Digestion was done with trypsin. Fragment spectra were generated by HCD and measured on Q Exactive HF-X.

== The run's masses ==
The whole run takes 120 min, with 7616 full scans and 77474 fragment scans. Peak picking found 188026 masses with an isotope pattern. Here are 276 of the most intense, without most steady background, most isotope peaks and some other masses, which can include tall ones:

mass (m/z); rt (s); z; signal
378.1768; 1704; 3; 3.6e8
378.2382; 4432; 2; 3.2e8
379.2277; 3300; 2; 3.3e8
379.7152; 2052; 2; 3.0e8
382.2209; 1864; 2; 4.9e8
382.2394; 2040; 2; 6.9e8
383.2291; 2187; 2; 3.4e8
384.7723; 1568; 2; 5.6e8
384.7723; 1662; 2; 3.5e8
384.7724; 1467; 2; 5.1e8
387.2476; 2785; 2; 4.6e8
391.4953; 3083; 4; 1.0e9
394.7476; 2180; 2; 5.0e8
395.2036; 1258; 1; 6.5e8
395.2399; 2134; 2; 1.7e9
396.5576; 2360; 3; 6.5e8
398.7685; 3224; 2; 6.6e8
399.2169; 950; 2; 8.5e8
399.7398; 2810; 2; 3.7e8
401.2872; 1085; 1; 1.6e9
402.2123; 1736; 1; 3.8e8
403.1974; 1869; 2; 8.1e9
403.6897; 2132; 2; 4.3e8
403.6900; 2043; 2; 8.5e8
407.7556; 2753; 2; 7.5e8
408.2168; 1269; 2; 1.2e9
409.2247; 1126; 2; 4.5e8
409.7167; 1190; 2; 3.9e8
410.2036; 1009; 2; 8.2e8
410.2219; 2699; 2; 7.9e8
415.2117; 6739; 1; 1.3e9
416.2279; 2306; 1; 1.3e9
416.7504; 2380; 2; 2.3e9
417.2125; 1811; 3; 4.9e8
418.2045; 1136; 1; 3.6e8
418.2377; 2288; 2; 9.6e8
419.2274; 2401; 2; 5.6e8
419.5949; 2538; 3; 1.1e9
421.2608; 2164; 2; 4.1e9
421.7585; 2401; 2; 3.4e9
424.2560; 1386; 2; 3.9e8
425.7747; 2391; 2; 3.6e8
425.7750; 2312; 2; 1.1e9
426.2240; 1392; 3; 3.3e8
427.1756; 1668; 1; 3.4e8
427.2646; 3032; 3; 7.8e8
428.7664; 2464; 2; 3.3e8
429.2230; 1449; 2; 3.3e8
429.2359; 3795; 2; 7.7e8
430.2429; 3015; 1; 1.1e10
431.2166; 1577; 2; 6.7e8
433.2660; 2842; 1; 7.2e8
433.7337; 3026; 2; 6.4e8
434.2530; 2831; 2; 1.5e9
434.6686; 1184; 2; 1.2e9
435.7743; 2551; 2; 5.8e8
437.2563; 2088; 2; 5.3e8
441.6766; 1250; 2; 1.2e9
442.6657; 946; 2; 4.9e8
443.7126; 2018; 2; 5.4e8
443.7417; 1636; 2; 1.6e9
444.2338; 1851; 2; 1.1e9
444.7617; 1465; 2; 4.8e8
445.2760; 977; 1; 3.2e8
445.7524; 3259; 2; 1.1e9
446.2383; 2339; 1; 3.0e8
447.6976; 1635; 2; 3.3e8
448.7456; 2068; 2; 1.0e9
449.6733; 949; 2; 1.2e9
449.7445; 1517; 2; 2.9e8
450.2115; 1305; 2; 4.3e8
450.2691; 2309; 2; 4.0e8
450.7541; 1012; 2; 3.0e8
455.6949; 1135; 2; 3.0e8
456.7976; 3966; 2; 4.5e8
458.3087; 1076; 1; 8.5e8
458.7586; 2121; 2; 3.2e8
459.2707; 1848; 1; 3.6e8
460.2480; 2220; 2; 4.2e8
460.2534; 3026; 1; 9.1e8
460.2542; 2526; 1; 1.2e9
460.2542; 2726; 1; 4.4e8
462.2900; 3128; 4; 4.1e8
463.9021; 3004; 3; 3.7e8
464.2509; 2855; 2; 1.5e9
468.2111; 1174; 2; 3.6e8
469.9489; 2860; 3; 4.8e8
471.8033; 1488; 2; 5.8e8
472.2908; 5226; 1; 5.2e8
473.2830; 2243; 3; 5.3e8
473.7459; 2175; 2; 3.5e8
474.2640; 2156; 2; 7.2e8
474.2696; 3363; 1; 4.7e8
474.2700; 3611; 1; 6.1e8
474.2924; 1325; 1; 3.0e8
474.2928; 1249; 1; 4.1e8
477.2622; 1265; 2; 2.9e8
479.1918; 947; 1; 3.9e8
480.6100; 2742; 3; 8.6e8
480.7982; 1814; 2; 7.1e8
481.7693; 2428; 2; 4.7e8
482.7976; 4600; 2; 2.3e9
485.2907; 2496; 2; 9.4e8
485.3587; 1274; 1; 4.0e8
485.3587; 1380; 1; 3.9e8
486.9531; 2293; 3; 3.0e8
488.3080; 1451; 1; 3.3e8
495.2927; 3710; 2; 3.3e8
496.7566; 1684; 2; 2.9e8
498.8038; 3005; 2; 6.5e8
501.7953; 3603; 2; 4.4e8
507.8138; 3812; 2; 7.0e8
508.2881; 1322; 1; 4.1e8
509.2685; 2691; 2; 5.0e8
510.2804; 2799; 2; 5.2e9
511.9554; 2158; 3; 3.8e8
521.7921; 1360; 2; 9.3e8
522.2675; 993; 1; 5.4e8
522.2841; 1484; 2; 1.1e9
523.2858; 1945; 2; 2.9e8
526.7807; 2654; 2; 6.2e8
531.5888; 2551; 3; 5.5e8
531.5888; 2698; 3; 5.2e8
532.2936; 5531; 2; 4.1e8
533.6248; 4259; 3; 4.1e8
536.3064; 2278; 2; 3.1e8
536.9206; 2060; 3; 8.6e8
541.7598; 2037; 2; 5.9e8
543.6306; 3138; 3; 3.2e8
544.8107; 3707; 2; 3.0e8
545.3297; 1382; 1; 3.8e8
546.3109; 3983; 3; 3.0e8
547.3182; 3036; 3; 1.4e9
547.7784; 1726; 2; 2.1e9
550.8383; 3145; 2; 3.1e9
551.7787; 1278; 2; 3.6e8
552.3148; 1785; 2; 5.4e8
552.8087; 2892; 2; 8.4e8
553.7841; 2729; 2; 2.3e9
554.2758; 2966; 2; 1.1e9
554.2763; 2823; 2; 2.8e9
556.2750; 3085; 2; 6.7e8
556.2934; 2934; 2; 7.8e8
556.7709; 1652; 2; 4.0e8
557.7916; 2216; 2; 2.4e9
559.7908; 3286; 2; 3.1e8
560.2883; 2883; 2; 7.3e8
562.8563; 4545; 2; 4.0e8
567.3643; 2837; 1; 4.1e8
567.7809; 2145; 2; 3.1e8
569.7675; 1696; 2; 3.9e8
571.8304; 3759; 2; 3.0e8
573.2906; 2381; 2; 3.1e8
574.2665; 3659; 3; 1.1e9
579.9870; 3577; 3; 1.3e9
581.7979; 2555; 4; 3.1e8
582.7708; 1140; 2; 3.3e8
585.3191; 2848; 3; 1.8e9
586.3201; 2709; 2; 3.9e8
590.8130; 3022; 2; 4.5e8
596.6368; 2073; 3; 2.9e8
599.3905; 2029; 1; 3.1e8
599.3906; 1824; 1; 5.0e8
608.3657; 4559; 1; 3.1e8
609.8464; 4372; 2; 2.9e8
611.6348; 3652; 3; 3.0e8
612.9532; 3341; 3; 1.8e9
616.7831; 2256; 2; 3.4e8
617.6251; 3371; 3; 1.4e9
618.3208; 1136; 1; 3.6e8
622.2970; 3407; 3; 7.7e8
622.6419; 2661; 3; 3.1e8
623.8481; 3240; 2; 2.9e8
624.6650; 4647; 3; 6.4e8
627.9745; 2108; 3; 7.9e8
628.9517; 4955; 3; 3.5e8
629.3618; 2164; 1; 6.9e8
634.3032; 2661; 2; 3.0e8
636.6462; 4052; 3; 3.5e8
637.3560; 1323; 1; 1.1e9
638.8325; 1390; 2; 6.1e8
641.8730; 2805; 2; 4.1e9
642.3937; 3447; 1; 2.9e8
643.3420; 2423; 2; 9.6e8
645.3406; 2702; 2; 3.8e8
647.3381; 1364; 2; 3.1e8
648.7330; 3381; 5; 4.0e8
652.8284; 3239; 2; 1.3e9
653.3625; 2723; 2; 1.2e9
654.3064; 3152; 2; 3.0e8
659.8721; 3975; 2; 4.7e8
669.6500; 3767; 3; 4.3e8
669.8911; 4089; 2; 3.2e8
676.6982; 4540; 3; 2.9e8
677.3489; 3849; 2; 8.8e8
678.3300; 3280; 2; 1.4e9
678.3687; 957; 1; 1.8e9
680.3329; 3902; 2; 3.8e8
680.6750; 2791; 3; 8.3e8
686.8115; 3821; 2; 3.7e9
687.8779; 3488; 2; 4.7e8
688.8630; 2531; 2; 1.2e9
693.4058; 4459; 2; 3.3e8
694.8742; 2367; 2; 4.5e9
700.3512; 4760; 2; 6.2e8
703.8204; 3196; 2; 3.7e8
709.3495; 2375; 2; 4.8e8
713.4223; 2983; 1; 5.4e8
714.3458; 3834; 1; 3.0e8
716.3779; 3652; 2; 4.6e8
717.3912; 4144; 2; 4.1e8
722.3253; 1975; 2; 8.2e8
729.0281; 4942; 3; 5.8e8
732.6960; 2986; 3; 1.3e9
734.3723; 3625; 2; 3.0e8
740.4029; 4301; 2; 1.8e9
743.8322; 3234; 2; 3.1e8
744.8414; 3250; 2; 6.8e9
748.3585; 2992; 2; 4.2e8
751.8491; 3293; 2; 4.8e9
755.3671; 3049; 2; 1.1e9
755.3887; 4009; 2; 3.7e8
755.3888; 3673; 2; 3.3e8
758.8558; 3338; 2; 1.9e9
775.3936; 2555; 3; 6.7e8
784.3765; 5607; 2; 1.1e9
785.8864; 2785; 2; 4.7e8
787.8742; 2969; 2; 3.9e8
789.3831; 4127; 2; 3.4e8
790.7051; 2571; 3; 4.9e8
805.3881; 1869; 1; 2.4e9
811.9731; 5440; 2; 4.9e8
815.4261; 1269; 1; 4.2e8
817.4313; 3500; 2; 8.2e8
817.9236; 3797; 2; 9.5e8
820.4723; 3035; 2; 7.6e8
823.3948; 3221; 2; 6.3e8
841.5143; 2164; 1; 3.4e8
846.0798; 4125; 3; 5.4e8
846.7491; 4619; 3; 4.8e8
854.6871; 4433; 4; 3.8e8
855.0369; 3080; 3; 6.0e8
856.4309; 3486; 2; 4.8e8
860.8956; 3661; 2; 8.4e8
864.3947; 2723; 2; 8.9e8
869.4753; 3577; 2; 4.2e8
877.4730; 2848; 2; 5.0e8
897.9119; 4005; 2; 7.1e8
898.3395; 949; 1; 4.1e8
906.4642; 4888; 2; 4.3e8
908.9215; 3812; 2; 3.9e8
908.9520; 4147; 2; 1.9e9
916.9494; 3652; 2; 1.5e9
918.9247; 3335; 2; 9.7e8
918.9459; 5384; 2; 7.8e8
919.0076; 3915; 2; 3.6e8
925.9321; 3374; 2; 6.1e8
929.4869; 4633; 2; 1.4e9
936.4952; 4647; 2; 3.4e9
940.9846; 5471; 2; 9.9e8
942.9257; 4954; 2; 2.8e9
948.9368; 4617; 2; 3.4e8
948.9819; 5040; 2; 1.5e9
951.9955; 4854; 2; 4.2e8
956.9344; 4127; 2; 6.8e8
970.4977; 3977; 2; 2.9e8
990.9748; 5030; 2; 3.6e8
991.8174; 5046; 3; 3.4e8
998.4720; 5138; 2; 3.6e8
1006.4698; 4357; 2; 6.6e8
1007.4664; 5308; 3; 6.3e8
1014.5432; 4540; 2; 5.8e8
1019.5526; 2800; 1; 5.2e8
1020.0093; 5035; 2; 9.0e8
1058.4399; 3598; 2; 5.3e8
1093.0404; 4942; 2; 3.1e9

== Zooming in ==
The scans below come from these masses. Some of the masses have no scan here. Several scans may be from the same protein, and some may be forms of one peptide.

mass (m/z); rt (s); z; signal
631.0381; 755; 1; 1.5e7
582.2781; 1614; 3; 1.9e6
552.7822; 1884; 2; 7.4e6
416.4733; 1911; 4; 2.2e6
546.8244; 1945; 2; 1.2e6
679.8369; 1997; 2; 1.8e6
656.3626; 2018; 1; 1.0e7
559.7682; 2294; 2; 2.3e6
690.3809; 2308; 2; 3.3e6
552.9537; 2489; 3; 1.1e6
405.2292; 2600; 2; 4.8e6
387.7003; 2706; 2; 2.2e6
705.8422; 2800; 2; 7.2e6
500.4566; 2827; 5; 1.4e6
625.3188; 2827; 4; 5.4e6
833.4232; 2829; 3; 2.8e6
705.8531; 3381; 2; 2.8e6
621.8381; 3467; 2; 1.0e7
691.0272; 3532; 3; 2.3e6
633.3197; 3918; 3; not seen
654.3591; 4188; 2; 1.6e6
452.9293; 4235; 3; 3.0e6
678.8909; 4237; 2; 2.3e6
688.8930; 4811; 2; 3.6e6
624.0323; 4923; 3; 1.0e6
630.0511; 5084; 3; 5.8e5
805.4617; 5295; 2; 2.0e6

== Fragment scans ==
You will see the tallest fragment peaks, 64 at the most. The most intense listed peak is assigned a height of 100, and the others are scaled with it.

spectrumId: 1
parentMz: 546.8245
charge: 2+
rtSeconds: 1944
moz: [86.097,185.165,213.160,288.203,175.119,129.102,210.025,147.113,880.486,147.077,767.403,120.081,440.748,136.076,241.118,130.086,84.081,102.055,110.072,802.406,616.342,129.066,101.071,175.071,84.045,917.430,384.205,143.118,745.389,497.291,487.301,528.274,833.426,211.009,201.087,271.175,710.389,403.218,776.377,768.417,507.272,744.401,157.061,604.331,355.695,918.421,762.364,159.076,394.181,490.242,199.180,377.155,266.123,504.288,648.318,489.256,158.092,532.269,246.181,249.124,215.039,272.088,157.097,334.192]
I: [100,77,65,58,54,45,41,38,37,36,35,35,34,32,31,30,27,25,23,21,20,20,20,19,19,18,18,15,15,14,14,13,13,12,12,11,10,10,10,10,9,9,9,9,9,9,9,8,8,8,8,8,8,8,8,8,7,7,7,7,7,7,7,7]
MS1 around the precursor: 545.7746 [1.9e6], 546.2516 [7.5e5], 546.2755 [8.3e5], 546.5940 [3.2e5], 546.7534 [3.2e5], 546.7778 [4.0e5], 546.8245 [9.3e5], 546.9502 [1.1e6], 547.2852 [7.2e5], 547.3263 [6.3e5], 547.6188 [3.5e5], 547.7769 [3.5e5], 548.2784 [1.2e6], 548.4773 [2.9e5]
Fragment matches: 86.097 immonium L/I | 185.165 a2 | 213.160 b2 | 129.102 y1-H2O | 147.113 y1 | 880.486 y8 | 767.403 y7 | 440.748 y8++ | 130.086 y1-NH3 | 84.081 immonium K-NH3 | 102.055 immonium E | 110.072 immonium H | 84.045 immonium E-H2O | 384.205 y7++ | 497.291 y9++ | 710.389 y6 | 355.695 y6++
Peptide call: VLLGPHISEK, 75%

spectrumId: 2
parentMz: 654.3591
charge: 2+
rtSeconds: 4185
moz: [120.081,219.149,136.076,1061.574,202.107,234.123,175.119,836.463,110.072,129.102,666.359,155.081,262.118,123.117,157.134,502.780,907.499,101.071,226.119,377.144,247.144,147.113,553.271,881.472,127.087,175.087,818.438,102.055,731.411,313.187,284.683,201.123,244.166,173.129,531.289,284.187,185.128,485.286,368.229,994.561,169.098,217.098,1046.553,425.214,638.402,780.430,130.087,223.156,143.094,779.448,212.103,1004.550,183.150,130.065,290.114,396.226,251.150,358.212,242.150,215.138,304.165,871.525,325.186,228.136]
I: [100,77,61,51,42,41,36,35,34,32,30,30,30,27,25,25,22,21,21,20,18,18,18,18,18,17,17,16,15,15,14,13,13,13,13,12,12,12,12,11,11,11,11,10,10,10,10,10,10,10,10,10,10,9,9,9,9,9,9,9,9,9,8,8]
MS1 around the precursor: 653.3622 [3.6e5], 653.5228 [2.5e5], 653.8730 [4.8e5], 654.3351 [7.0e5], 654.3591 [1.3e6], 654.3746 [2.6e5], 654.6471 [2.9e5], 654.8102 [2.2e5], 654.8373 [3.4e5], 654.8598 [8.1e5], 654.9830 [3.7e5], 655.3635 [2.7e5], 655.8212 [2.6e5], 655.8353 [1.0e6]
Fragment matches: 120.081 immonium F | 219.149 a2 | 136.076 immonium Y | 1061.574 y10 | 175.119 y1 | 836.463 y7 | 666.359 y5 | 155.081 int. GP | 502.780 y9++ | 907.499 y8 | 101.071 immonium Q | 226.119 int. GPA | 247.144 b2 | 553.271 y4 | 127.087 int. GP-CO | 531.289 y10++ | 169.098 int. PA | 425.214 y3 | 779.448 y6 | 1004.550 y9 | 242.150 int. LQ | 304.165 b3 | 325.186 int. VGPA
Peptide call: FVGPAGLLQSYR, 99%
Probable second peptide in the scan: AIQLTSYELLR (2+), giving 185.128 b2 | 313.187 b3 | 780.430 y6 | 881.472 y7 | 994.561 y8

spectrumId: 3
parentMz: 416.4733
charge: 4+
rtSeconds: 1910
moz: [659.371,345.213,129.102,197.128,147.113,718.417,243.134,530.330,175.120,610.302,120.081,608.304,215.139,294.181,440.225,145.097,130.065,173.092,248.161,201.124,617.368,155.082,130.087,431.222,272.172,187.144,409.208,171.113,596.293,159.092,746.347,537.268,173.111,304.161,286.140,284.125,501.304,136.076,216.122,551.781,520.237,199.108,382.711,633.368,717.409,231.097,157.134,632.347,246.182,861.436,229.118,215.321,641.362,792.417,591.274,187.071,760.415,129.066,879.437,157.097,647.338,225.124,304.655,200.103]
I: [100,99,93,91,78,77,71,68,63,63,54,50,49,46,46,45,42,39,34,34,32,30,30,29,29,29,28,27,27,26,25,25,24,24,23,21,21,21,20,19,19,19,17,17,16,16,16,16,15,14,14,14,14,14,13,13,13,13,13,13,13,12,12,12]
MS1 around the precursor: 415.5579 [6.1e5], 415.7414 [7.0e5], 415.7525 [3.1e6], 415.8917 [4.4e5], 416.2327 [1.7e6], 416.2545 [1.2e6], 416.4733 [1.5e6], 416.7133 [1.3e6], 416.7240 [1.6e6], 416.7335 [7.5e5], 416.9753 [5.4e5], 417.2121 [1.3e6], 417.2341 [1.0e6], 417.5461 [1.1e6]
Fragment matches: 345.213 y3 | 129.102 y1-H2O | 147.113 y1 | 610.302 b12++ | 440.225 b9++ | 248.161 y2 | 130.087 y1-NH3 | 431.222 b9-H2O++ | 596.293 b6 | 159.092 immonium W | 173.111 y3++ | 501.304 y5 | 861.436 b9-H2O | 792.417 b8 | 879.437 b9
Peptide call: TSGGRHPVSPWGVPTK, 75%

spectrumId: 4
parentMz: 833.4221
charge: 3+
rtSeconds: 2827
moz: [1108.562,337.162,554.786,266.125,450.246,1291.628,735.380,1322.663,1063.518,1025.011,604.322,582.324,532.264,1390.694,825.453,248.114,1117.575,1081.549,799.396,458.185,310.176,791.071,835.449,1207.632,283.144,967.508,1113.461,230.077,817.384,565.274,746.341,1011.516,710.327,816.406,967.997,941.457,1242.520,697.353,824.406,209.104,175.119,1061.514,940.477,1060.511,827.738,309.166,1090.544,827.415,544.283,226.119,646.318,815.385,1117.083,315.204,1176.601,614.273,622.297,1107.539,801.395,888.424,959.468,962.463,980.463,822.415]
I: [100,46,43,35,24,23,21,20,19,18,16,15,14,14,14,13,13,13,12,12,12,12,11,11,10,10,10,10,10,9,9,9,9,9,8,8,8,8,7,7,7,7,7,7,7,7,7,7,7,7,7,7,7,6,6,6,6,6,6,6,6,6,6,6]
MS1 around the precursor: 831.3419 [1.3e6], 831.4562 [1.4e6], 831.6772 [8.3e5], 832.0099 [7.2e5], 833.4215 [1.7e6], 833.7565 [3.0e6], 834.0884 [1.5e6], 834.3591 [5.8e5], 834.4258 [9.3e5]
Fragment matches: 1108.562 y10 | 337.162 b4 | 554.786 y10++ | 266.125 b3 | 450.246 b5 | 735.380 b15-NH3++ | 1322.663 y12 | 604.322 y11++ | 582.324 y5 | 825.453 y7 | 248.114 b3-H2O | 458.185 int. NDID | 310.176 y2 | 1207.632 y11 | 967.508 y18++ | 230.077 int. ND | 1011.516 y9 | 697.353 y6 | 824.406 y15-NH3++ | 209.104 int. AH | 940.477 y8 | 309.166 a4 | 1090.544 y10-H2O | 827.415 precursor-NH3+++ | 1176.601 y22-NH3++
Peptide call: GAHAINGLVNDIDVPADKDSGKYK isolated at M+1, 90%
Protein: Geranylgeranyl diphosphate reductase, chloroplastic (GGR, D7FRX5)

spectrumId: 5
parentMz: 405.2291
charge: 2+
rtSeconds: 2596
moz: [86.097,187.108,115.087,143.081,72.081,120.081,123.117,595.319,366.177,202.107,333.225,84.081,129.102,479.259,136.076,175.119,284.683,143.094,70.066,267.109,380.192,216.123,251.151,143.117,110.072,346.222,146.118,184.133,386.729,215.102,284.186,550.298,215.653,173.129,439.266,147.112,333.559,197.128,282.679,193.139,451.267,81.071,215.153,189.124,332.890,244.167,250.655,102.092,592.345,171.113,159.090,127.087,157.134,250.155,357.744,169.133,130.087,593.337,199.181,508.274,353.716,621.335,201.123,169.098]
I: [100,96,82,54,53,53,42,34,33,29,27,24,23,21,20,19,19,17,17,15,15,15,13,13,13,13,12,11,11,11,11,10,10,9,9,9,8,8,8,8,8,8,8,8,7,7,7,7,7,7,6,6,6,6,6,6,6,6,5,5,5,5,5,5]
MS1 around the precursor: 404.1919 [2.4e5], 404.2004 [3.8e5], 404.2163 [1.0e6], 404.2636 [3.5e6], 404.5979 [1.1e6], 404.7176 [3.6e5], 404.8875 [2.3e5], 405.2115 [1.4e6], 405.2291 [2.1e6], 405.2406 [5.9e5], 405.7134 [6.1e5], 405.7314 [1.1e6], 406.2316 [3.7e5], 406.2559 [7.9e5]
Fragment matches: 86.097 immonium L/I | 115.087 a2 | 143.081 b2 | 72.081 immonium V | 366.177 int. VEH | 479.259 int. VEHL | 380.192 int. EHL | 110.072 immonium H | 550.298 y5-H2O | 439.266 y4 | 189.124 y2 | 171.113 y2-H2O | 593.337 a6 | 621.335 b6
Peptide call: AAVEHLLG, 90%

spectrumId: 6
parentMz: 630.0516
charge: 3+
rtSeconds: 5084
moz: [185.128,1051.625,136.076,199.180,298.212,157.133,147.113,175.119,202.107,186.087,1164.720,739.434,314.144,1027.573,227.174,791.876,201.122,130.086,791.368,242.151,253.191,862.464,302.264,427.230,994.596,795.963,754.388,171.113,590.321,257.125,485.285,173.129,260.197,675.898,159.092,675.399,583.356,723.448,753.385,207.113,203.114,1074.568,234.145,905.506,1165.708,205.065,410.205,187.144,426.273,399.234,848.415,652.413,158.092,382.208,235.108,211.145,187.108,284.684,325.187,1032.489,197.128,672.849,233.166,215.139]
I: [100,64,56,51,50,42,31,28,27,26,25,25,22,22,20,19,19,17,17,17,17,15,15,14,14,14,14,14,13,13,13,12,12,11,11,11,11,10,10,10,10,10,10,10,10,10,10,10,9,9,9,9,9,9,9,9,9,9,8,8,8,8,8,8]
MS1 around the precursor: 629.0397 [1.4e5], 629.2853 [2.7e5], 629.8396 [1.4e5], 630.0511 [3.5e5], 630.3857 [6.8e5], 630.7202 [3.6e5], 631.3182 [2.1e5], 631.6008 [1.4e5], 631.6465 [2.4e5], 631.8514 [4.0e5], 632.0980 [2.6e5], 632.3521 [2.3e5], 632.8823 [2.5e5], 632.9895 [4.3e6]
Fragment matches: 185.128 b2 | 1051.625 y11 | 298.212 b3 | 157.133 a2 | 147.113 y1 | 186.087 int. GAG | 1164.720 y12 | 739.434 y16++ | 314.144 int. GAGQ | 130.086 y1-NH3 | 242.151 int. IGA | 994.596 y10 | 795.963 y17++ | 257.125 int. AGQ | 260.197 y2 | 675.898 y14++ iso1 | 675.399 y14++ | 723.448 y7 | 1165.708 b13 | 652.413 y6
Peptide call: IALIGAGQIGGTLAHLAALK, 99%

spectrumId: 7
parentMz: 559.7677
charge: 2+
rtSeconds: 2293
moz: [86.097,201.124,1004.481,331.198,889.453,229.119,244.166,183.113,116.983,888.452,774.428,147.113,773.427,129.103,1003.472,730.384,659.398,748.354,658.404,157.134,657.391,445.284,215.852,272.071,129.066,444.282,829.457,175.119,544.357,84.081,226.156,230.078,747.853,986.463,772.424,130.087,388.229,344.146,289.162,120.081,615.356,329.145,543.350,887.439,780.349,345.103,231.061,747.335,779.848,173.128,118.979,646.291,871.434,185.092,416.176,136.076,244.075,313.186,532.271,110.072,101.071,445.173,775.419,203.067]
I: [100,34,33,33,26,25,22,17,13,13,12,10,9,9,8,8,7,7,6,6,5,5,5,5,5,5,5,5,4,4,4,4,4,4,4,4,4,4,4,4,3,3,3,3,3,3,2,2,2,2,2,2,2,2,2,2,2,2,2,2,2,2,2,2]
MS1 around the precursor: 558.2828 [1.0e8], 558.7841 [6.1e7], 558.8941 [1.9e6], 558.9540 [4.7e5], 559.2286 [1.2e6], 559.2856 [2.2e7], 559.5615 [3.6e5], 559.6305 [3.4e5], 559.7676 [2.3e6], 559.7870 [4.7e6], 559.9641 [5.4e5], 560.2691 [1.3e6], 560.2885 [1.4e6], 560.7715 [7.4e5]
Fragment matches: 86.097 immonium L/I | 730.384 y6 | 272.071 b2-H2O | 829.457 y7 | 175.119 y1 | 388.229 y3 | 289.162 y2 | 615.356 y5 | 329.145 int. VDN
Peptide call: EC(cam)VDNLVNR, 99%

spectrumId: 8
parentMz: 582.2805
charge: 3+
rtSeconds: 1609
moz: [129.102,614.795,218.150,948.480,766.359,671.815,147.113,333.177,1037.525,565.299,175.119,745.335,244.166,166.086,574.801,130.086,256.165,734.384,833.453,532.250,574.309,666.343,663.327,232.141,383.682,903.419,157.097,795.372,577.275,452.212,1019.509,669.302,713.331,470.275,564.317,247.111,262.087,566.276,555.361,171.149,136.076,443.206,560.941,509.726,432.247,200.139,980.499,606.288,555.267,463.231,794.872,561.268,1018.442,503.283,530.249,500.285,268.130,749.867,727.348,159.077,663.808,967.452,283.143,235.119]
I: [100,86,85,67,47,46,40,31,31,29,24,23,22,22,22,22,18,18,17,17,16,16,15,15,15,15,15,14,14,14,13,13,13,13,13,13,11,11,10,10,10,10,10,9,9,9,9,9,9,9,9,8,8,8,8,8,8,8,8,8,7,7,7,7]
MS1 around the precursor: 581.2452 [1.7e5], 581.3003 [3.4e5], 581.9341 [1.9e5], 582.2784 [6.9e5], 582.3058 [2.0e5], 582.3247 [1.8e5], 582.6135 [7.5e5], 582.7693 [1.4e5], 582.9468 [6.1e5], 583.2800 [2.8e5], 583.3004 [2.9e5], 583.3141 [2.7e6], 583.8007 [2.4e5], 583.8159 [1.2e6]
Fragment matches: 129.102 a2 | 614.795 y12++ | 766.359 y8 | 671.815 y13++ | 175.119 y1 | 745.335 y14++ | 256.165 b3 | 532.250 y6 | 232.141 y2 | 383.682 y8++ | 903.419 y9 | 157.097 b2 | 795.372 y15++ iso1 | 452.212 y9++ | 669.302 y7 | 713.331 y14-CH4SO++ | 247.111 int. VM(ox) | 262.087 int. M(ox)N | 443.206 y9-H2O++ | 560.941 precursor-CH4SO+++ | 509.726 y10++ | 606.288 y12-NH3++ | 463.231 int. PIDH | 794.872 y15++ | 1018.442 y10 | 530.249 b10-NH3++ | 235.119 int. HP
Peptide call: GVVM(ox)NPIDHPHGGGEGR, 99%

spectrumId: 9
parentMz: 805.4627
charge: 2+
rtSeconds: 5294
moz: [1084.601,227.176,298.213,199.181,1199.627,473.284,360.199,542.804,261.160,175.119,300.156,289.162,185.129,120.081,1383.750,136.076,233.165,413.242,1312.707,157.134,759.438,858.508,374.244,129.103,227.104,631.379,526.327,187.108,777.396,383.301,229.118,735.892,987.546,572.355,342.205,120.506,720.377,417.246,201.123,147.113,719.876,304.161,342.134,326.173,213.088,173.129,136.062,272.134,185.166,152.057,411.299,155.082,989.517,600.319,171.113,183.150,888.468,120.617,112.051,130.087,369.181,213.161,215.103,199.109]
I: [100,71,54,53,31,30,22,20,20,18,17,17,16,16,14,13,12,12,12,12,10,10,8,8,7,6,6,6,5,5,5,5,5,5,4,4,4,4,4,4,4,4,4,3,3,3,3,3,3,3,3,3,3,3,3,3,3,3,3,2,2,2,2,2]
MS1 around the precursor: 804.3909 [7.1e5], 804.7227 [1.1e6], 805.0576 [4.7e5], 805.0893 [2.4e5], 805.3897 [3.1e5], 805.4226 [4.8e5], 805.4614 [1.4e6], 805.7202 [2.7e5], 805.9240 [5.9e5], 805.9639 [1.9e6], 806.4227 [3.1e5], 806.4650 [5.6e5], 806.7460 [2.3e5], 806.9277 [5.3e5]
Fragment matches: 1084.601 y9 | 227.176 b2 | 298.213 b3 | 199.181 a2 | 1199.627 y10 | 542.804 y9++ | 175.119 y1 | 300.156 int. ALD | 185.129 int. LA | 1383.750 y12 | 413.242 int. LALD | 1312.707 y11 | 157.134 int. LA-CO | 759.438 y6 | 858.508 y7 | 227.104 int. PE | 631.379 y5 | 526.327 b5 | 383.301 a4 | 229.118 int. LD | 987.546 y8 | 417.246 y3 | 201.123 int. LD-CO | 304.161 y2 | 326.173 int. LDP | 213.088 int. DP | 411.299 b4 | 600.319 y10++ | 199.109 int. PE-CO
Peptide call: LLALDPEVQTLLER, 99%

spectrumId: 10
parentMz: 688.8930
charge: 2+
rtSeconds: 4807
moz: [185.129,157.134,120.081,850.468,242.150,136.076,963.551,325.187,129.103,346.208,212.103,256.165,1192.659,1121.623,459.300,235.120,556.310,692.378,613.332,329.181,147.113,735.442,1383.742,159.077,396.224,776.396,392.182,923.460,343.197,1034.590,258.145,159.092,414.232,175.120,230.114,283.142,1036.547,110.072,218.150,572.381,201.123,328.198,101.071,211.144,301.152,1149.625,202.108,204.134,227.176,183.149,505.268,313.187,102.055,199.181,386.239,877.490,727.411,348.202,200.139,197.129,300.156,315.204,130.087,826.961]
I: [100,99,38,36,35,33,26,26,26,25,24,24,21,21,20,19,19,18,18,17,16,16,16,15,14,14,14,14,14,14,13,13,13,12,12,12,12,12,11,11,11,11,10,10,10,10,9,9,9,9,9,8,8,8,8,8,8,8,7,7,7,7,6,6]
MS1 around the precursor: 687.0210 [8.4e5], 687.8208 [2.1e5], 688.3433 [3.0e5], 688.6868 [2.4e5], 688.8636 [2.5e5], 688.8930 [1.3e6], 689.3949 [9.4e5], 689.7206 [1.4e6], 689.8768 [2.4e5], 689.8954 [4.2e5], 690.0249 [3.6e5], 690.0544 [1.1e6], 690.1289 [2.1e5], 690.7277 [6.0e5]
Fragment matches: 185.129 b2 | 157.134 a2 | 850.468 y7 | 136.076 immonium Y | 963.551 y8 | 325.187 b4-H2O | 129.103 y1-H2O | 346.208 y3 | 212.103 int. ASA-H2O | 256.165 b3 | 1192.659 y11 | 1121.623 y10 | 329.181 y3-NH3 | 147.113 y1 | 735.442 y6 | 159.077 int. AS | 396.224 b5-H2O | 392.182 int. IDY | 343.197 b4 | 1034.590 y9 | 414.232 b5 | 230.114 int. ASA | 218.150 y2 | 572.381 y5 | 201.123 y2-NH3 | 328.198 y3-H2O | 101.071 immonium Q | 227.176 int. LI | 505.268 int. IDYL | 199.181 int. LI-CO | 386.239 a5 | 200.139 y2-H2O | 300.156 int. AID | 315.204 a4 | 130.087 y1-NH3
Peptide call: ALASAIDYLIQAK, 99%
Probable second peptide in the scan: GAIATGVLPHLLFYGPPGTGK (3+), giving 204.134 y2 | 242.150 b3 | 313.187 b4 | 556.310 y6 | 613.332 y7 | 776.396 y8 | 923.460 y9 | 1036.547 y10 | 1149.625 y11 | 1383.742 y13

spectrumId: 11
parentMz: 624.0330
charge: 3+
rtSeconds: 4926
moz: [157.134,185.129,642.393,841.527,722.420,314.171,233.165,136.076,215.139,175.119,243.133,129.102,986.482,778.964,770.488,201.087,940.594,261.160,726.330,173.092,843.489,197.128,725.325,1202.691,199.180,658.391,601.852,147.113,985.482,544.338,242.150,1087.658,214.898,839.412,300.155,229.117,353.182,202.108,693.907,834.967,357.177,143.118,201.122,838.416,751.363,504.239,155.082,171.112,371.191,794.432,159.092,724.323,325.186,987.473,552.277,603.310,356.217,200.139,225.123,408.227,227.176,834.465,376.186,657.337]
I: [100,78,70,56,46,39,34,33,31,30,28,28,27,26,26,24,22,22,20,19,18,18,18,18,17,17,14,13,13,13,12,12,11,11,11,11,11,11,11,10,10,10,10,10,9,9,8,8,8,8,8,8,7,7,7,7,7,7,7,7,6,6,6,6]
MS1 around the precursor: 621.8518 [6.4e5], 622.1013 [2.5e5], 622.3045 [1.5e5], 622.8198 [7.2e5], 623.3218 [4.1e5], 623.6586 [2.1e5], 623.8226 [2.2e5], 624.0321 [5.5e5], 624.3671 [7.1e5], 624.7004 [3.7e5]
Fragment matches: 157.134 a2 | 185.129 b2 | 642.393 y6 | 841.527 y8 | 722.420 y14++ | 314.171 b3 | 215.139 int. LE-CO | 175.119 y1 | 243.133 int. LE | 778.964 y15++ | 770.488 y7 | 940.594 y9 | 843.489 y16++ | 1202.691 y11 | 658.391 y12++ | 601.852 y11++ | 544.338 y10++ | 242.150 int. LGA | 1087.658 y10 | 300.155 int. ELG | 229.117 int. LD | 693.907 y13++ | 834.967 y16-NH3++ | 357.177 int. GALD | 143.118 int. LG-CO | 201.122 int. SL | 171.112 int. LG | 371.191 int. ELGA | 356.217 int. LEL | 200.139 int. AK | 225.123 int. LE-H2O | 376.186 int. LDF
Peptide call: ALELGALDFVAKPSLGIR, 99%

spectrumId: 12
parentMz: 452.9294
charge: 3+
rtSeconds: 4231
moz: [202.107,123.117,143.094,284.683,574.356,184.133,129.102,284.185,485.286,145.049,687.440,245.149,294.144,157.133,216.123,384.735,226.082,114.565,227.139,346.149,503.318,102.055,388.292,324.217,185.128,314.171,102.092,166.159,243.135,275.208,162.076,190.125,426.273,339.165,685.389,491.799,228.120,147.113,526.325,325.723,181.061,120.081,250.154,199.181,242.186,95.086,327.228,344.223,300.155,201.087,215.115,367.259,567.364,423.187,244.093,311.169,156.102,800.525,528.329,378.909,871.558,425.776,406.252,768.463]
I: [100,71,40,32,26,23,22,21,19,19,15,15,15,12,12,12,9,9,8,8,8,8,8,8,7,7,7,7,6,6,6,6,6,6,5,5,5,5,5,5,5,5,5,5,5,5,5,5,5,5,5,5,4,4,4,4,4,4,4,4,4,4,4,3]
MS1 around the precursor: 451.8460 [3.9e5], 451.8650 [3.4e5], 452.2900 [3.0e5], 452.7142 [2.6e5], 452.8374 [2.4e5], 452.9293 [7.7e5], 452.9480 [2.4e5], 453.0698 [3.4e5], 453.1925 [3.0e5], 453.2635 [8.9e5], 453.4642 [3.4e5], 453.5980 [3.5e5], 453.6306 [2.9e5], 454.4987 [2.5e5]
Fragment matches: no ion series assigned
Peptide call: no confident match

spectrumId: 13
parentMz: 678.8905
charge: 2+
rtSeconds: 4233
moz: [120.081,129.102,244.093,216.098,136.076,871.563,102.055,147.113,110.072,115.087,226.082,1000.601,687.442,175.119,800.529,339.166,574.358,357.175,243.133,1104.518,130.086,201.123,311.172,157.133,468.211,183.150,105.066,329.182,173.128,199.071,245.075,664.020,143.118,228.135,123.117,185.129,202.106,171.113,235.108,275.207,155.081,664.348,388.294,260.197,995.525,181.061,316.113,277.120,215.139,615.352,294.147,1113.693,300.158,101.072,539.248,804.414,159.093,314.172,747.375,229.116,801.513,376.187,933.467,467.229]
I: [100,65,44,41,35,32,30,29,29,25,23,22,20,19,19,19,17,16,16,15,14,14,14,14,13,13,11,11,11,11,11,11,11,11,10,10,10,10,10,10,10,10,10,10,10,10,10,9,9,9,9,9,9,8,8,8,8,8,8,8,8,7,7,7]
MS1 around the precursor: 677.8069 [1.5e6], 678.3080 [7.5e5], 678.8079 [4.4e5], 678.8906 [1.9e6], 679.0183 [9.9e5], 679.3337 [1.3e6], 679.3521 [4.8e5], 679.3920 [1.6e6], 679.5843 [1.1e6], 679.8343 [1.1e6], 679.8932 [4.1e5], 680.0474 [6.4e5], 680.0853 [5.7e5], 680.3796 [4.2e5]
Fragment matches: no ion series assigned
Peptide call: no reliable match

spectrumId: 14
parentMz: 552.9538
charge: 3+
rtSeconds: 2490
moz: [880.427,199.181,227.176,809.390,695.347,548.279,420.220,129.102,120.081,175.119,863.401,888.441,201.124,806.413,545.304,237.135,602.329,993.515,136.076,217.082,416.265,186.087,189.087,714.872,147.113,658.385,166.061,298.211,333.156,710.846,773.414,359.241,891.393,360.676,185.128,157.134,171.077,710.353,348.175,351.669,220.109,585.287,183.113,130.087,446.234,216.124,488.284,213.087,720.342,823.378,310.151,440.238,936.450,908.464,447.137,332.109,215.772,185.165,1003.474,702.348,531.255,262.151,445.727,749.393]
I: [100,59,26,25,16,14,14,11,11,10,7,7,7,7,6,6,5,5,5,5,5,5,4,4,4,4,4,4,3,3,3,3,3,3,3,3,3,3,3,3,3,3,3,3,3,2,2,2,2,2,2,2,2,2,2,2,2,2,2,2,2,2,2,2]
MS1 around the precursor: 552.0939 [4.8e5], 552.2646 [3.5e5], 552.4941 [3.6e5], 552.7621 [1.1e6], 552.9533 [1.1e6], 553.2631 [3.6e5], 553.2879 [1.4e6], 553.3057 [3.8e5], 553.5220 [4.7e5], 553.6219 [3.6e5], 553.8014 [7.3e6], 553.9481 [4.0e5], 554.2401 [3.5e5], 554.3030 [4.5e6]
Fragment matches: 120.081 immonium F | 175.119 y1 | 201.124 a2 | 806.413 y7 | 602.329 y5 | 714.872 y12++ | 359.241 y3 | 360.676 b6-H2O++ | 585.287 b10++ | 488.284 y4 | 720.342 b6-H2O | 310.151 b5-H2O++ | 908.464 b8 | 445.727 b8-H2O++ | 749.393 y6
Peptide call: EVHRDTLGFNEALR, 90%
Probable second peptide in the scan: LIANFQGTSR (2+), giving 227.176 b2 | 262.151 y2 | 298.211 b3 | 420.220 y4 | 548.279 y5 | 695.347 y6 | 809.390 y7 | 880.427 y8 | 993.515 y9

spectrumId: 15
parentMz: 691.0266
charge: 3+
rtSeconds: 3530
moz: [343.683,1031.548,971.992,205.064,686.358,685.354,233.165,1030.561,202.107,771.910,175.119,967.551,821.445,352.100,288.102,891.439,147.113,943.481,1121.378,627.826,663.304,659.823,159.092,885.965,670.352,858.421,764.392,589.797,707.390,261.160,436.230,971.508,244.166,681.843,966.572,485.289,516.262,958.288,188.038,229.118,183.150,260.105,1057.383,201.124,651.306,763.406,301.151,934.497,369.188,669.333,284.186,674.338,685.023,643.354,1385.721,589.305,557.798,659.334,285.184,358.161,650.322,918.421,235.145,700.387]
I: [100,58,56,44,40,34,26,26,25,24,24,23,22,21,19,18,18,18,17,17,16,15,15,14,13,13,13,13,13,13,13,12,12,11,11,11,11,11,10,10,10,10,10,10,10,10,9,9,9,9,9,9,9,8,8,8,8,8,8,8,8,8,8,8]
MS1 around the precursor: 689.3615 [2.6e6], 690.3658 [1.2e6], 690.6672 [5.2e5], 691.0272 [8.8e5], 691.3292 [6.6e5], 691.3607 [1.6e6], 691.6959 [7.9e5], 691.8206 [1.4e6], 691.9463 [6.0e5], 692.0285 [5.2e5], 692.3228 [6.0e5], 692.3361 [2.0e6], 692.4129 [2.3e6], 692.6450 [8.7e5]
Fragment matches: 343.683 y5++ | 971.992 y17++ | 686.358 y5 | 685.354 precursor-NH3+++ | 771.910 y13++ | 175.119 y1 | 821.445 y14++ | 943.481 y16++ | 885.965 y15++ | 858.421 b8 | 707.390 y12++ | 971.508 b9 | 301.151 b3 | 669.333 y5-NH3 | 685.023 precursor-H2O+++ | 1385.721 b13 | 589.305 y4 | 358.161 int. EVE
Peptide call: KGDEVETVILSVDPERER, 99%

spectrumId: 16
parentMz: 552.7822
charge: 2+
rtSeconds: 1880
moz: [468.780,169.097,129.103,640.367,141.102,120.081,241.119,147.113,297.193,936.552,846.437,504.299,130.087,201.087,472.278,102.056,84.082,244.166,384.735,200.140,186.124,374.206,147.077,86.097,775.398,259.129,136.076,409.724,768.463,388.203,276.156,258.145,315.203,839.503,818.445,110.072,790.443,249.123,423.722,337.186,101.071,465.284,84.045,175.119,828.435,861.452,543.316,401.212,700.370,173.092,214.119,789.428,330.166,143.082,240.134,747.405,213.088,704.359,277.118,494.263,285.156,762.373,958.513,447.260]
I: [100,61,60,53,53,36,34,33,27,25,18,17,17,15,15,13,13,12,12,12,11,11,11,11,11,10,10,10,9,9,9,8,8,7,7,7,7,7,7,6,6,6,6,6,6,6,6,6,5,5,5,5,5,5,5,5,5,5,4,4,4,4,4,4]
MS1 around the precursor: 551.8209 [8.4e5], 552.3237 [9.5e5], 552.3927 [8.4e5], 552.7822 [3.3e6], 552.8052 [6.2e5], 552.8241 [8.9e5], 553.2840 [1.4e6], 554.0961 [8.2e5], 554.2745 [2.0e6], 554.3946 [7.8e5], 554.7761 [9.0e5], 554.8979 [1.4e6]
Fragment matches: 129.103 y1-H2O | 147.113 y1 | 130.087 y1-NH3 | 102.056 immonium E | 84.082 immonium K-NH3 | 86.097 immonium L/I | 259.129 y2-NH3 | 276.156 y2 | 258.145 y2-H2O | 101.071 a1 | 84.045 immonium E-H2O | 861.452 y8 | 700.370 b7 | 330.166 y6-NH3++
Peptide call: QDGKLSAEEK, 55%

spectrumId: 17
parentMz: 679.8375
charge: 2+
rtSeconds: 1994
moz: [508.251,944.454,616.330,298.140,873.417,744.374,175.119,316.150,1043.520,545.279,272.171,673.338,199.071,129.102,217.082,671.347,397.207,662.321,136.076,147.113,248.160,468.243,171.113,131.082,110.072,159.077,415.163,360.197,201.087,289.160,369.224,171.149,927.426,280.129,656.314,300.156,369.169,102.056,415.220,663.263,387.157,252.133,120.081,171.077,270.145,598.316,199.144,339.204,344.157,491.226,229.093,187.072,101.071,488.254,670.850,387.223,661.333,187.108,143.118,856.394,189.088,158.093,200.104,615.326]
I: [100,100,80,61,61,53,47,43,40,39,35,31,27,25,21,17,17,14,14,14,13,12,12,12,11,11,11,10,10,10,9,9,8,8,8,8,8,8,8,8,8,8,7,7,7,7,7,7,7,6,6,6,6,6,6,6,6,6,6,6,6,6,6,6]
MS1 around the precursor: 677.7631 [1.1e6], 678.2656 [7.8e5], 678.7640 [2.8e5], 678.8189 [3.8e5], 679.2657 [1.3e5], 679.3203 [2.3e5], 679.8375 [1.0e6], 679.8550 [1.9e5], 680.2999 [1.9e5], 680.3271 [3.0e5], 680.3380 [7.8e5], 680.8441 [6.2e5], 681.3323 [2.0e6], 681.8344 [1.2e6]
Fragment matches: 944.454 y9 | 298.140 b3-H2O | 873.417 y8 | 744.374 y7 | 175.119 y1 | 316.150 b3 | 1043.520 y10 | 545.279 y5 | 673.338 y6 | 199.071 b2-H2O | 217.082 b2 | 397.207 b4-H2O | 468.243 b5-H2O | 171.113 int. VA | 360.197 y3 | 201.087 int. AE | 289.160 y2 | 171.149 int. VV-CO | 927.426 y9-NH3 | 656.314 y6-NH3 | 300.156 int. VAE | 102.056 a1 | 415.220 b4 | 199.144 int. VV | 101.071 immonium Q | 488.254 y4 | 387.223 a4 | 187.108 int. SV | 143.118 int. VA-CO | 856.394 y8-NH3 | 189.088 a2 | 158.093 y1-NH3 | 200.104 int. AQ
Peptide call: ESVVAEAQGQANR, 99%

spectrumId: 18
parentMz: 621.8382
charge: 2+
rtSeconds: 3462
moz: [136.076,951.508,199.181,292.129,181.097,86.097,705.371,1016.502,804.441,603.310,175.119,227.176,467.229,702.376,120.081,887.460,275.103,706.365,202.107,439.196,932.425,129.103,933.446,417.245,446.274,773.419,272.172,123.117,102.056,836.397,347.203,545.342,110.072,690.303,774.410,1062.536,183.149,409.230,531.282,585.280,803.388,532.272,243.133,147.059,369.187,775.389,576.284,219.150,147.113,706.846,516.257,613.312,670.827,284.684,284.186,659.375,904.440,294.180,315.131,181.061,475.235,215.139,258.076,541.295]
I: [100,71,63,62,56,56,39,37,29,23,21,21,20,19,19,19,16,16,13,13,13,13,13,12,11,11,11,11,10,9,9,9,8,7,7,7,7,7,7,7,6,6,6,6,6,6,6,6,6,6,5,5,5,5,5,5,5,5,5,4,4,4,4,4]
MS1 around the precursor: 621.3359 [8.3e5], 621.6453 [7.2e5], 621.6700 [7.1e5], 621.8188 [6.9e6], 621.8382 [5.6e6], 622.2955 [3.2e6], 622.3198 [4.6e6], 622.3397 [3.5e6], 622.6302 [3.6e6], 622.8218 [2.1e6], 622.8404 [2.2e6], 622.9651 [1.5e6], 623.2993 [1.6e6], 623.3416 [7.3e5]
Fragment matches: 199.181 a2 | 86.097 immonium L/I | 1016.502 y9 | 603.310 y5 | 175.119 y1 | 227.176 b2 | 702.376 y6 | 887.460 y8 | 417.245 y3 | 773.419 y7 | 102.056 immonium E | 532.272 y4 | 315.131 int. ENA | 541.295 b5
Peptide call: LIENAVADLER, 99%
Probable second peptide in the scan: YQFVC(cam)VVATR (2+), giving 292.129 b2 | 347.203 y3 | 439.196 b3 | 446.274 y4 | 545.342 y5 | 705.371 y6 | 804.441 y7 | 951.508 y8

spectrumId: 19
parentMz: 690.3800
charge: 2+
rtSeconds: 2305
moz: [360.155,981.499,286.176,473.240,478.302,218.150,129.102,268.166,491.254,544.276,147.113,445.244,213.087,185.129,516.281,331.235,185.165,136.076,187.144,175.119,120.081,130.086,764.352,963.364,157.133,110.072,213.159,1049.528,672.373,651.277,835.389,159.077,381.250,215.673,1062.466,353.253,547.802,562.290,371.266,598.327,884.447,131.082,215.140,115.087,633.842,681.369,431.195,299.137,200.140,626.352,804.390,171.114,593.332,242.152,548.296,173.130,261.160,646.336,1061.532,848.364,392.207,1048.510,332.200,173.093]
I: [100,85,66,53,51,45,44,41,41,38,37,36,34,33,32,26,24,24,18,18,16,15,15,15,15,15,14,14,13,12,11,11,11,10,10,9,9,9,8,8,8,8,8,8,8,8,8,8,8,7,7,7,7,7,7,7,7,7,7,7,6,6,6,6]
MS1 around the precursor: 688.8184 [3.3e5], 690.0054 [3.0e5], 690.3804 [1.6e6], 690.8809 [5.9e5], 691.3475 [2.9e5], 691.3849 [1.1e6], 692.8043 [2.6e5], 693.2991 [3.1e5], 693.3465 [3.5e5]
Fragment matches: 218.150 y2 | 129.102 y1-H2O | 147.113 y1 | 331.235 y3 | 120.081 immonium F | 130.086 y1-NH3 | 110.072 immonium H | 1049.528 b9 | 681.369 precursor-H2O++ | 200.140 y2-H2O | 593.332 y5
Peptide call: KGFHFAVFDLAK, 40%

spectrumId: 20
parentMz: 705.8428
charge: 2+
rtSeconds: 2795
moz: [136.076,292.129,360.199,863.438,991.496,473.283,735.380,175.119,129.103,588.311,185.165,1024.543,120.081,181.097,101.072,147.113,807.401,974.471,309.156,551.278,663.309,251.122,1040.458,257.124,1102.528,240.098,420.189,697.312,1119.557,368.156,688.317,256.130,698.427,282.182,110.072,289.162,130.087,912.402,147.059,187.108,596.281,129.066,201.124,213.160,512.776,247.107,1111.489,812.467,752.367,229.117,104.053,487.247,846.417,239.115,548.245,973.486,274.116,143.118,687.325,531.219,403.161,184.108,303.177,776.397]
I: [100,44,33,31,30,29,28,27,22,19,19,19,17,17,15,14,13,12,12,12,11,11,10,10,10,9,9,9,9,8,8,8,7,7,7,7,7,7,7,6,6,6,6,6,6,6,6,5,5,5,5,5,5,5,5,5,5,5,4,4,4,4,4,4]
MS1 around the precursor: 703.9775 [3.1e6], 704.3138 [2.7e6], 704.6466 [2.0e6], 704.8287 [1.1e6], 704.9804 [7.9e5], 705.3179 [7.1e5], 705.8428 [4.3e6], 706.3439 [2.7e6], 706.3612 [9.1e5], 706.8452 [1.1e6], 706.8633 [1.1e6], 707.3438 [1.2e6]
Fragment matches: 136.076 immonium Y | 292.129 b3 | 360.199 y3 | 863.438 y7 | 991.496 y8 | 473.283 y4 | 735.380 y6 | 175.119 y1 | 588.311 y5 | 120.081 immonium F | 101.072 a2 | 974.471 y8-NH3 | 551.278 y9-H2O++ | 257.124 int. QQ | 1102.528 y9-NH3 | 420.189 b4 | 1119.557 y9 | 129.066 b2 | 201.124 int. DI-CO | 229.117 int. DI | 487.247 y8-H2O++ | 846.417 y7-NH3 | 548.245 b5 | 973.486 y8-H2O | 274.116 b3-H2O | 531.219 b5-NH3 | 403.161 b4-NH3 | 303.177 y2
Peptide call: GAYQQQFDIGQR, 99%

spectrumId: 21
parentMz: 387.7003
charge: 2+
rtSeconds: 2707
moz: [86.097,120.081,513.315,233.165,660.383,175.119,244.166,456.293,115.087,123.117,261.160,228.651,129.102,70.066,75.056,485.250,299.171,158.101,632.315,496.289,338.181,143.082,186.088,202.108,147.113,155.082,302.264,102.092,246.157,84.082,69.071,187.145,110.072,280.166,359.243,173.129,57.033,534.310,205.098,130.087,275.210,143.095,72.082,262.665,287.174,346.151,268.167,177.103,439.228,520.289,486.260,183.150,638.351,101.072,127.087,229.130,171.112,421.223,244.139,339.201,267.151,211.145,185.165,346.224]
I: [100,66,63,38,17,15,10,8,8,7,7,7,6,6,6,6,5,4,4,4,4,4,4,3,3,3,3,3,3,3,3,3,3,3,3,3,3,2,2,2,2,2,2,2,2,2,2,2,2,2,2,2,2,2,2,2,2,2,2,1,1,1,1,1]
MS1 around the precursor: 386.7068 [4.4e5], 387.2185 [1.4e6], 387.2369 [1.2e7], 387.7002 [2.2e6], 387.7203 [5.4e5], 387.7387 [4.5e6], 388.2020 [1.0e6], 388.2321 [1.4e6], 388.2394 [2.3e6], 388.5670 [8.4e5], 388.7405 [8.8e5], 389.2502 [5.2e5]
Fragment matches: no ion series assigned
Peptide call: not identified

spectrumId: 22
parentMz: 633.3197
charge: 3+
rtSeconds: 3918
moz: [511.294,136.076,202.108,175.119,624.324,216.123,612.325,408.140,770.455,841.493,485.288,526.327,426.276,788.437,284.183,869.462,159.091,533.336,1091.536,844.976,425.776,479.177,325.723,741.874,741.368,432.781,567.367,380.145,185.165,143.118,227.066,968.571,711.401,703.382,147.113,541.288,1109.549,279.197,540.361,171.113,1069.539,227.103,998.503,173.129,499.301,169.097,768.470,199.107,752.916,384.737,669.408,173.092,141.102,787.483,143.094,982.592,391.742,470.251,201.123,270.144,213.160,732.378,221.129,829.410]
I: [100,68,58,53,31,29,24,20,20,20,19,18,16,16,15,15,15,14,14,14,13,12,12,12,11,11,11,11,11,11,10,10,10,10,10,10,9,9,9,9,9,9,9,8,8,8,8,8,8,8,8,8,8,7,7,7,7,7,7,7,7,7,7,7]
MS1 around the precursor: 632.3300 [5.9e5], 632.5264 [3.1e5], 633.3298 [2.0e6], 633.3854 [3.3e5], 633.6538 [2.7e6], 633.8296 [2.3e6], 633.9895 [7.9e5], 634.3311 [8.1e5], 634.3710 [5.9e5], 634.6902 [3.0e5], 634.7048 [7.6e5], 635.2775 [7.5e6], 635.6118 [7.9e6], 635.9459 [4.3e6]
Fragment matches: 612.325 y5 | 869.462 y8 | 159.091 immonium W | 741.874 y14++ iso1 | 741.368 y14++ | 711.401 y6 | 147.113 y1 | 541.288 y4 | 1069.539 y10 | 998.503 y9 | 169.097 b2 | 141.102 a2 | 470.251 y3 | 270.144 b3 | 829.410 b8
Peptide call: APTFPESVAEGTVAAWHK, 99%

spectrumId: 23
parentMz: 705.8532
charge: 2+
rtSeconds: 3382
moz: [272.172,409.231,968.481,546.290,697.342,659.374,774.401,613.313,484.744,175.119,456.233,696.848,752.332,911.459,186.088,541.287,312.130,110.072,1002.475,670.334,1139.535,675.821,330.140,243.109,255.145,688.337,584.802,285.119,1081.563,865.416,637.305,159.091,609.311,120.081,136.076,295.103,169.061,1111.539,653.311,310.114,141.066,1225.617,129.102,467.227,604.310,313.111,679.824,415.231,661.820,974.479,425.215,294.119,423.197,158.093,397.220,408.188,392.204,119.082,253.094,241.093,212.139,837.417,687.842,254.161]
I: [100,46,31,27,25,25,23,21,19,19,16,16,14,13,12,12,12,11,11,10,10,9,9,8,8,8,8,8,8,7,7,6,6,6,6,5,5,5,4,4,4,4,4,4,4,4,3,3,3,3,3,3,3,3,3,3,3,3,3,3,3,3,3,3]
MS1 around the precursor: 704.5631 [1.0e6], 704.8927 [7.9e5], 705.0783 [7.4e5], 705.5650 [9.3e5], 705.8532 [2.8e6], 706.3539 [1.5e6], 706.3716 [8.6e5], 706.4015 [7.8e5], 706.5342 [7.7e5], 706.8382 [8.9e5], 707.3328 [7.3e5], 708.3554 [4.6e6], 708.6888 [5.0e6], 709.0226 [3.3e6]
Fragment matches: 272.172 y2 | 409.231 y3 | 968.481 y8 | 546.290 y4 | 697.342 precursor-NH3++ | 659.374 y5 | 774.401 y6 | 613.313 y11++ | 484.744 y8++ | 175.119 y1 | 456.233 y7++ | 696.848 precursor-H2O++ | 752.332 b8 | 911.459 y7 | 186.088 b2 | 541.287 y9++ | 312.130 b4-H2O | 110.072 immonium H | 1002.475 b10 | 670.334 y12++ | 1139.535 b11 | 330.140 b4 | 243.109 b3 | 255.145 y2-NH3 | 584.802 y10++ | 1081.563 y9 | 865.416 b9 | 637.305 b7 | 609.311 a7 | 169.061 b2-NH3 | 1111.539 a11 | 310.114 int. GHD | 1225.617 y11 | 604.310 y11-H2O++ | 313.111 b4-NH3 | 661.820 y12-NH3++ | 974.479 a10 | 425.215 b5-H2O | 423.197 int. LGHD | 158.093 a2 | 392.204 y3-NH3 | 253.094 int. HD | 837.417 a9 | 254.161 y2-H2O
Peptide call: ANGSLGHDIHHPR, 99%

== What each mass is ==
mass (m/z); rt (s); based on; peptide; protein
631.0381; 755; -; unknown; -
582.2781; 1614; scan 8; GVVM(ox)NPIDHPHGGGEGR; -
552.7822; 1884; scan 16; QDGKLSAEEK (uncertain); -
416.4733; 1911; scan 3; TSGGRHPVSPWGVPTK (uncertain); -
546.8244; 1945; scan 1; VLLGPHISEK (uncertain); -
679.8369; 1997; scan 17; ESVVAEAQGQANR; -
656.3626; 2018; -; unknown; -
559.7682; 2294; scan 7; EC(cam)VDNLVNR; -
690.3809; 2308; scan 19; KGFHFAVFDLAK (only a guess); -
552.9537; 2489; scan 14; EVHRDTLGFNEALR; -
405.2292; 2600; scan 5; AAVEHLLG; -
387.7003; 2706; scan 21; unknown; -
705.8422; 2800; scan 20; GAYQQQFDIGQR; -
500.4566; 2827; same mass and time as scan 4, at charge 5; GAHAINGLVNDIDVPADKDSGKYK isolated at M+1; GGR
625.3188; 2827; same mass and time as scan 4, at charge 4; GAHAINGLVNDIDVPADKDSGKYK isolated at M+1; GGR
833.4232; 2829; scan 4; GAHAINGLVNDIDVPADKDSGKYK isolated at M+1; GGR
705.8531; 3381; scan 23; ANGSLGHDIHHPR; -
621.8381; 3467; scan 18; LIENAVADLER; -
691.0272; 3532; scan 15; KGDEVETVILSVDPERER; -
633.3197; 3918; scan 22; APTFPESVAEGTVAAWHK; -
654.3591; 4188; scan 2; FVGPAGLLQSYR; -
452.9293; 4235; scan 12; unknown; -
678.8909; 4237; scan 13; unknown; -
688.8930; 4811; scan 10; ALASAIDYLIQAK; -
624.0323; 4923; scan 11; ALELGALDFVAKPSLGIR; -
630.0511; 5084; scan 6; IALIGAGQIGGTLAHLAALK; -
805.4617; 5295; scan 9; LLALDPEVQTLLER; -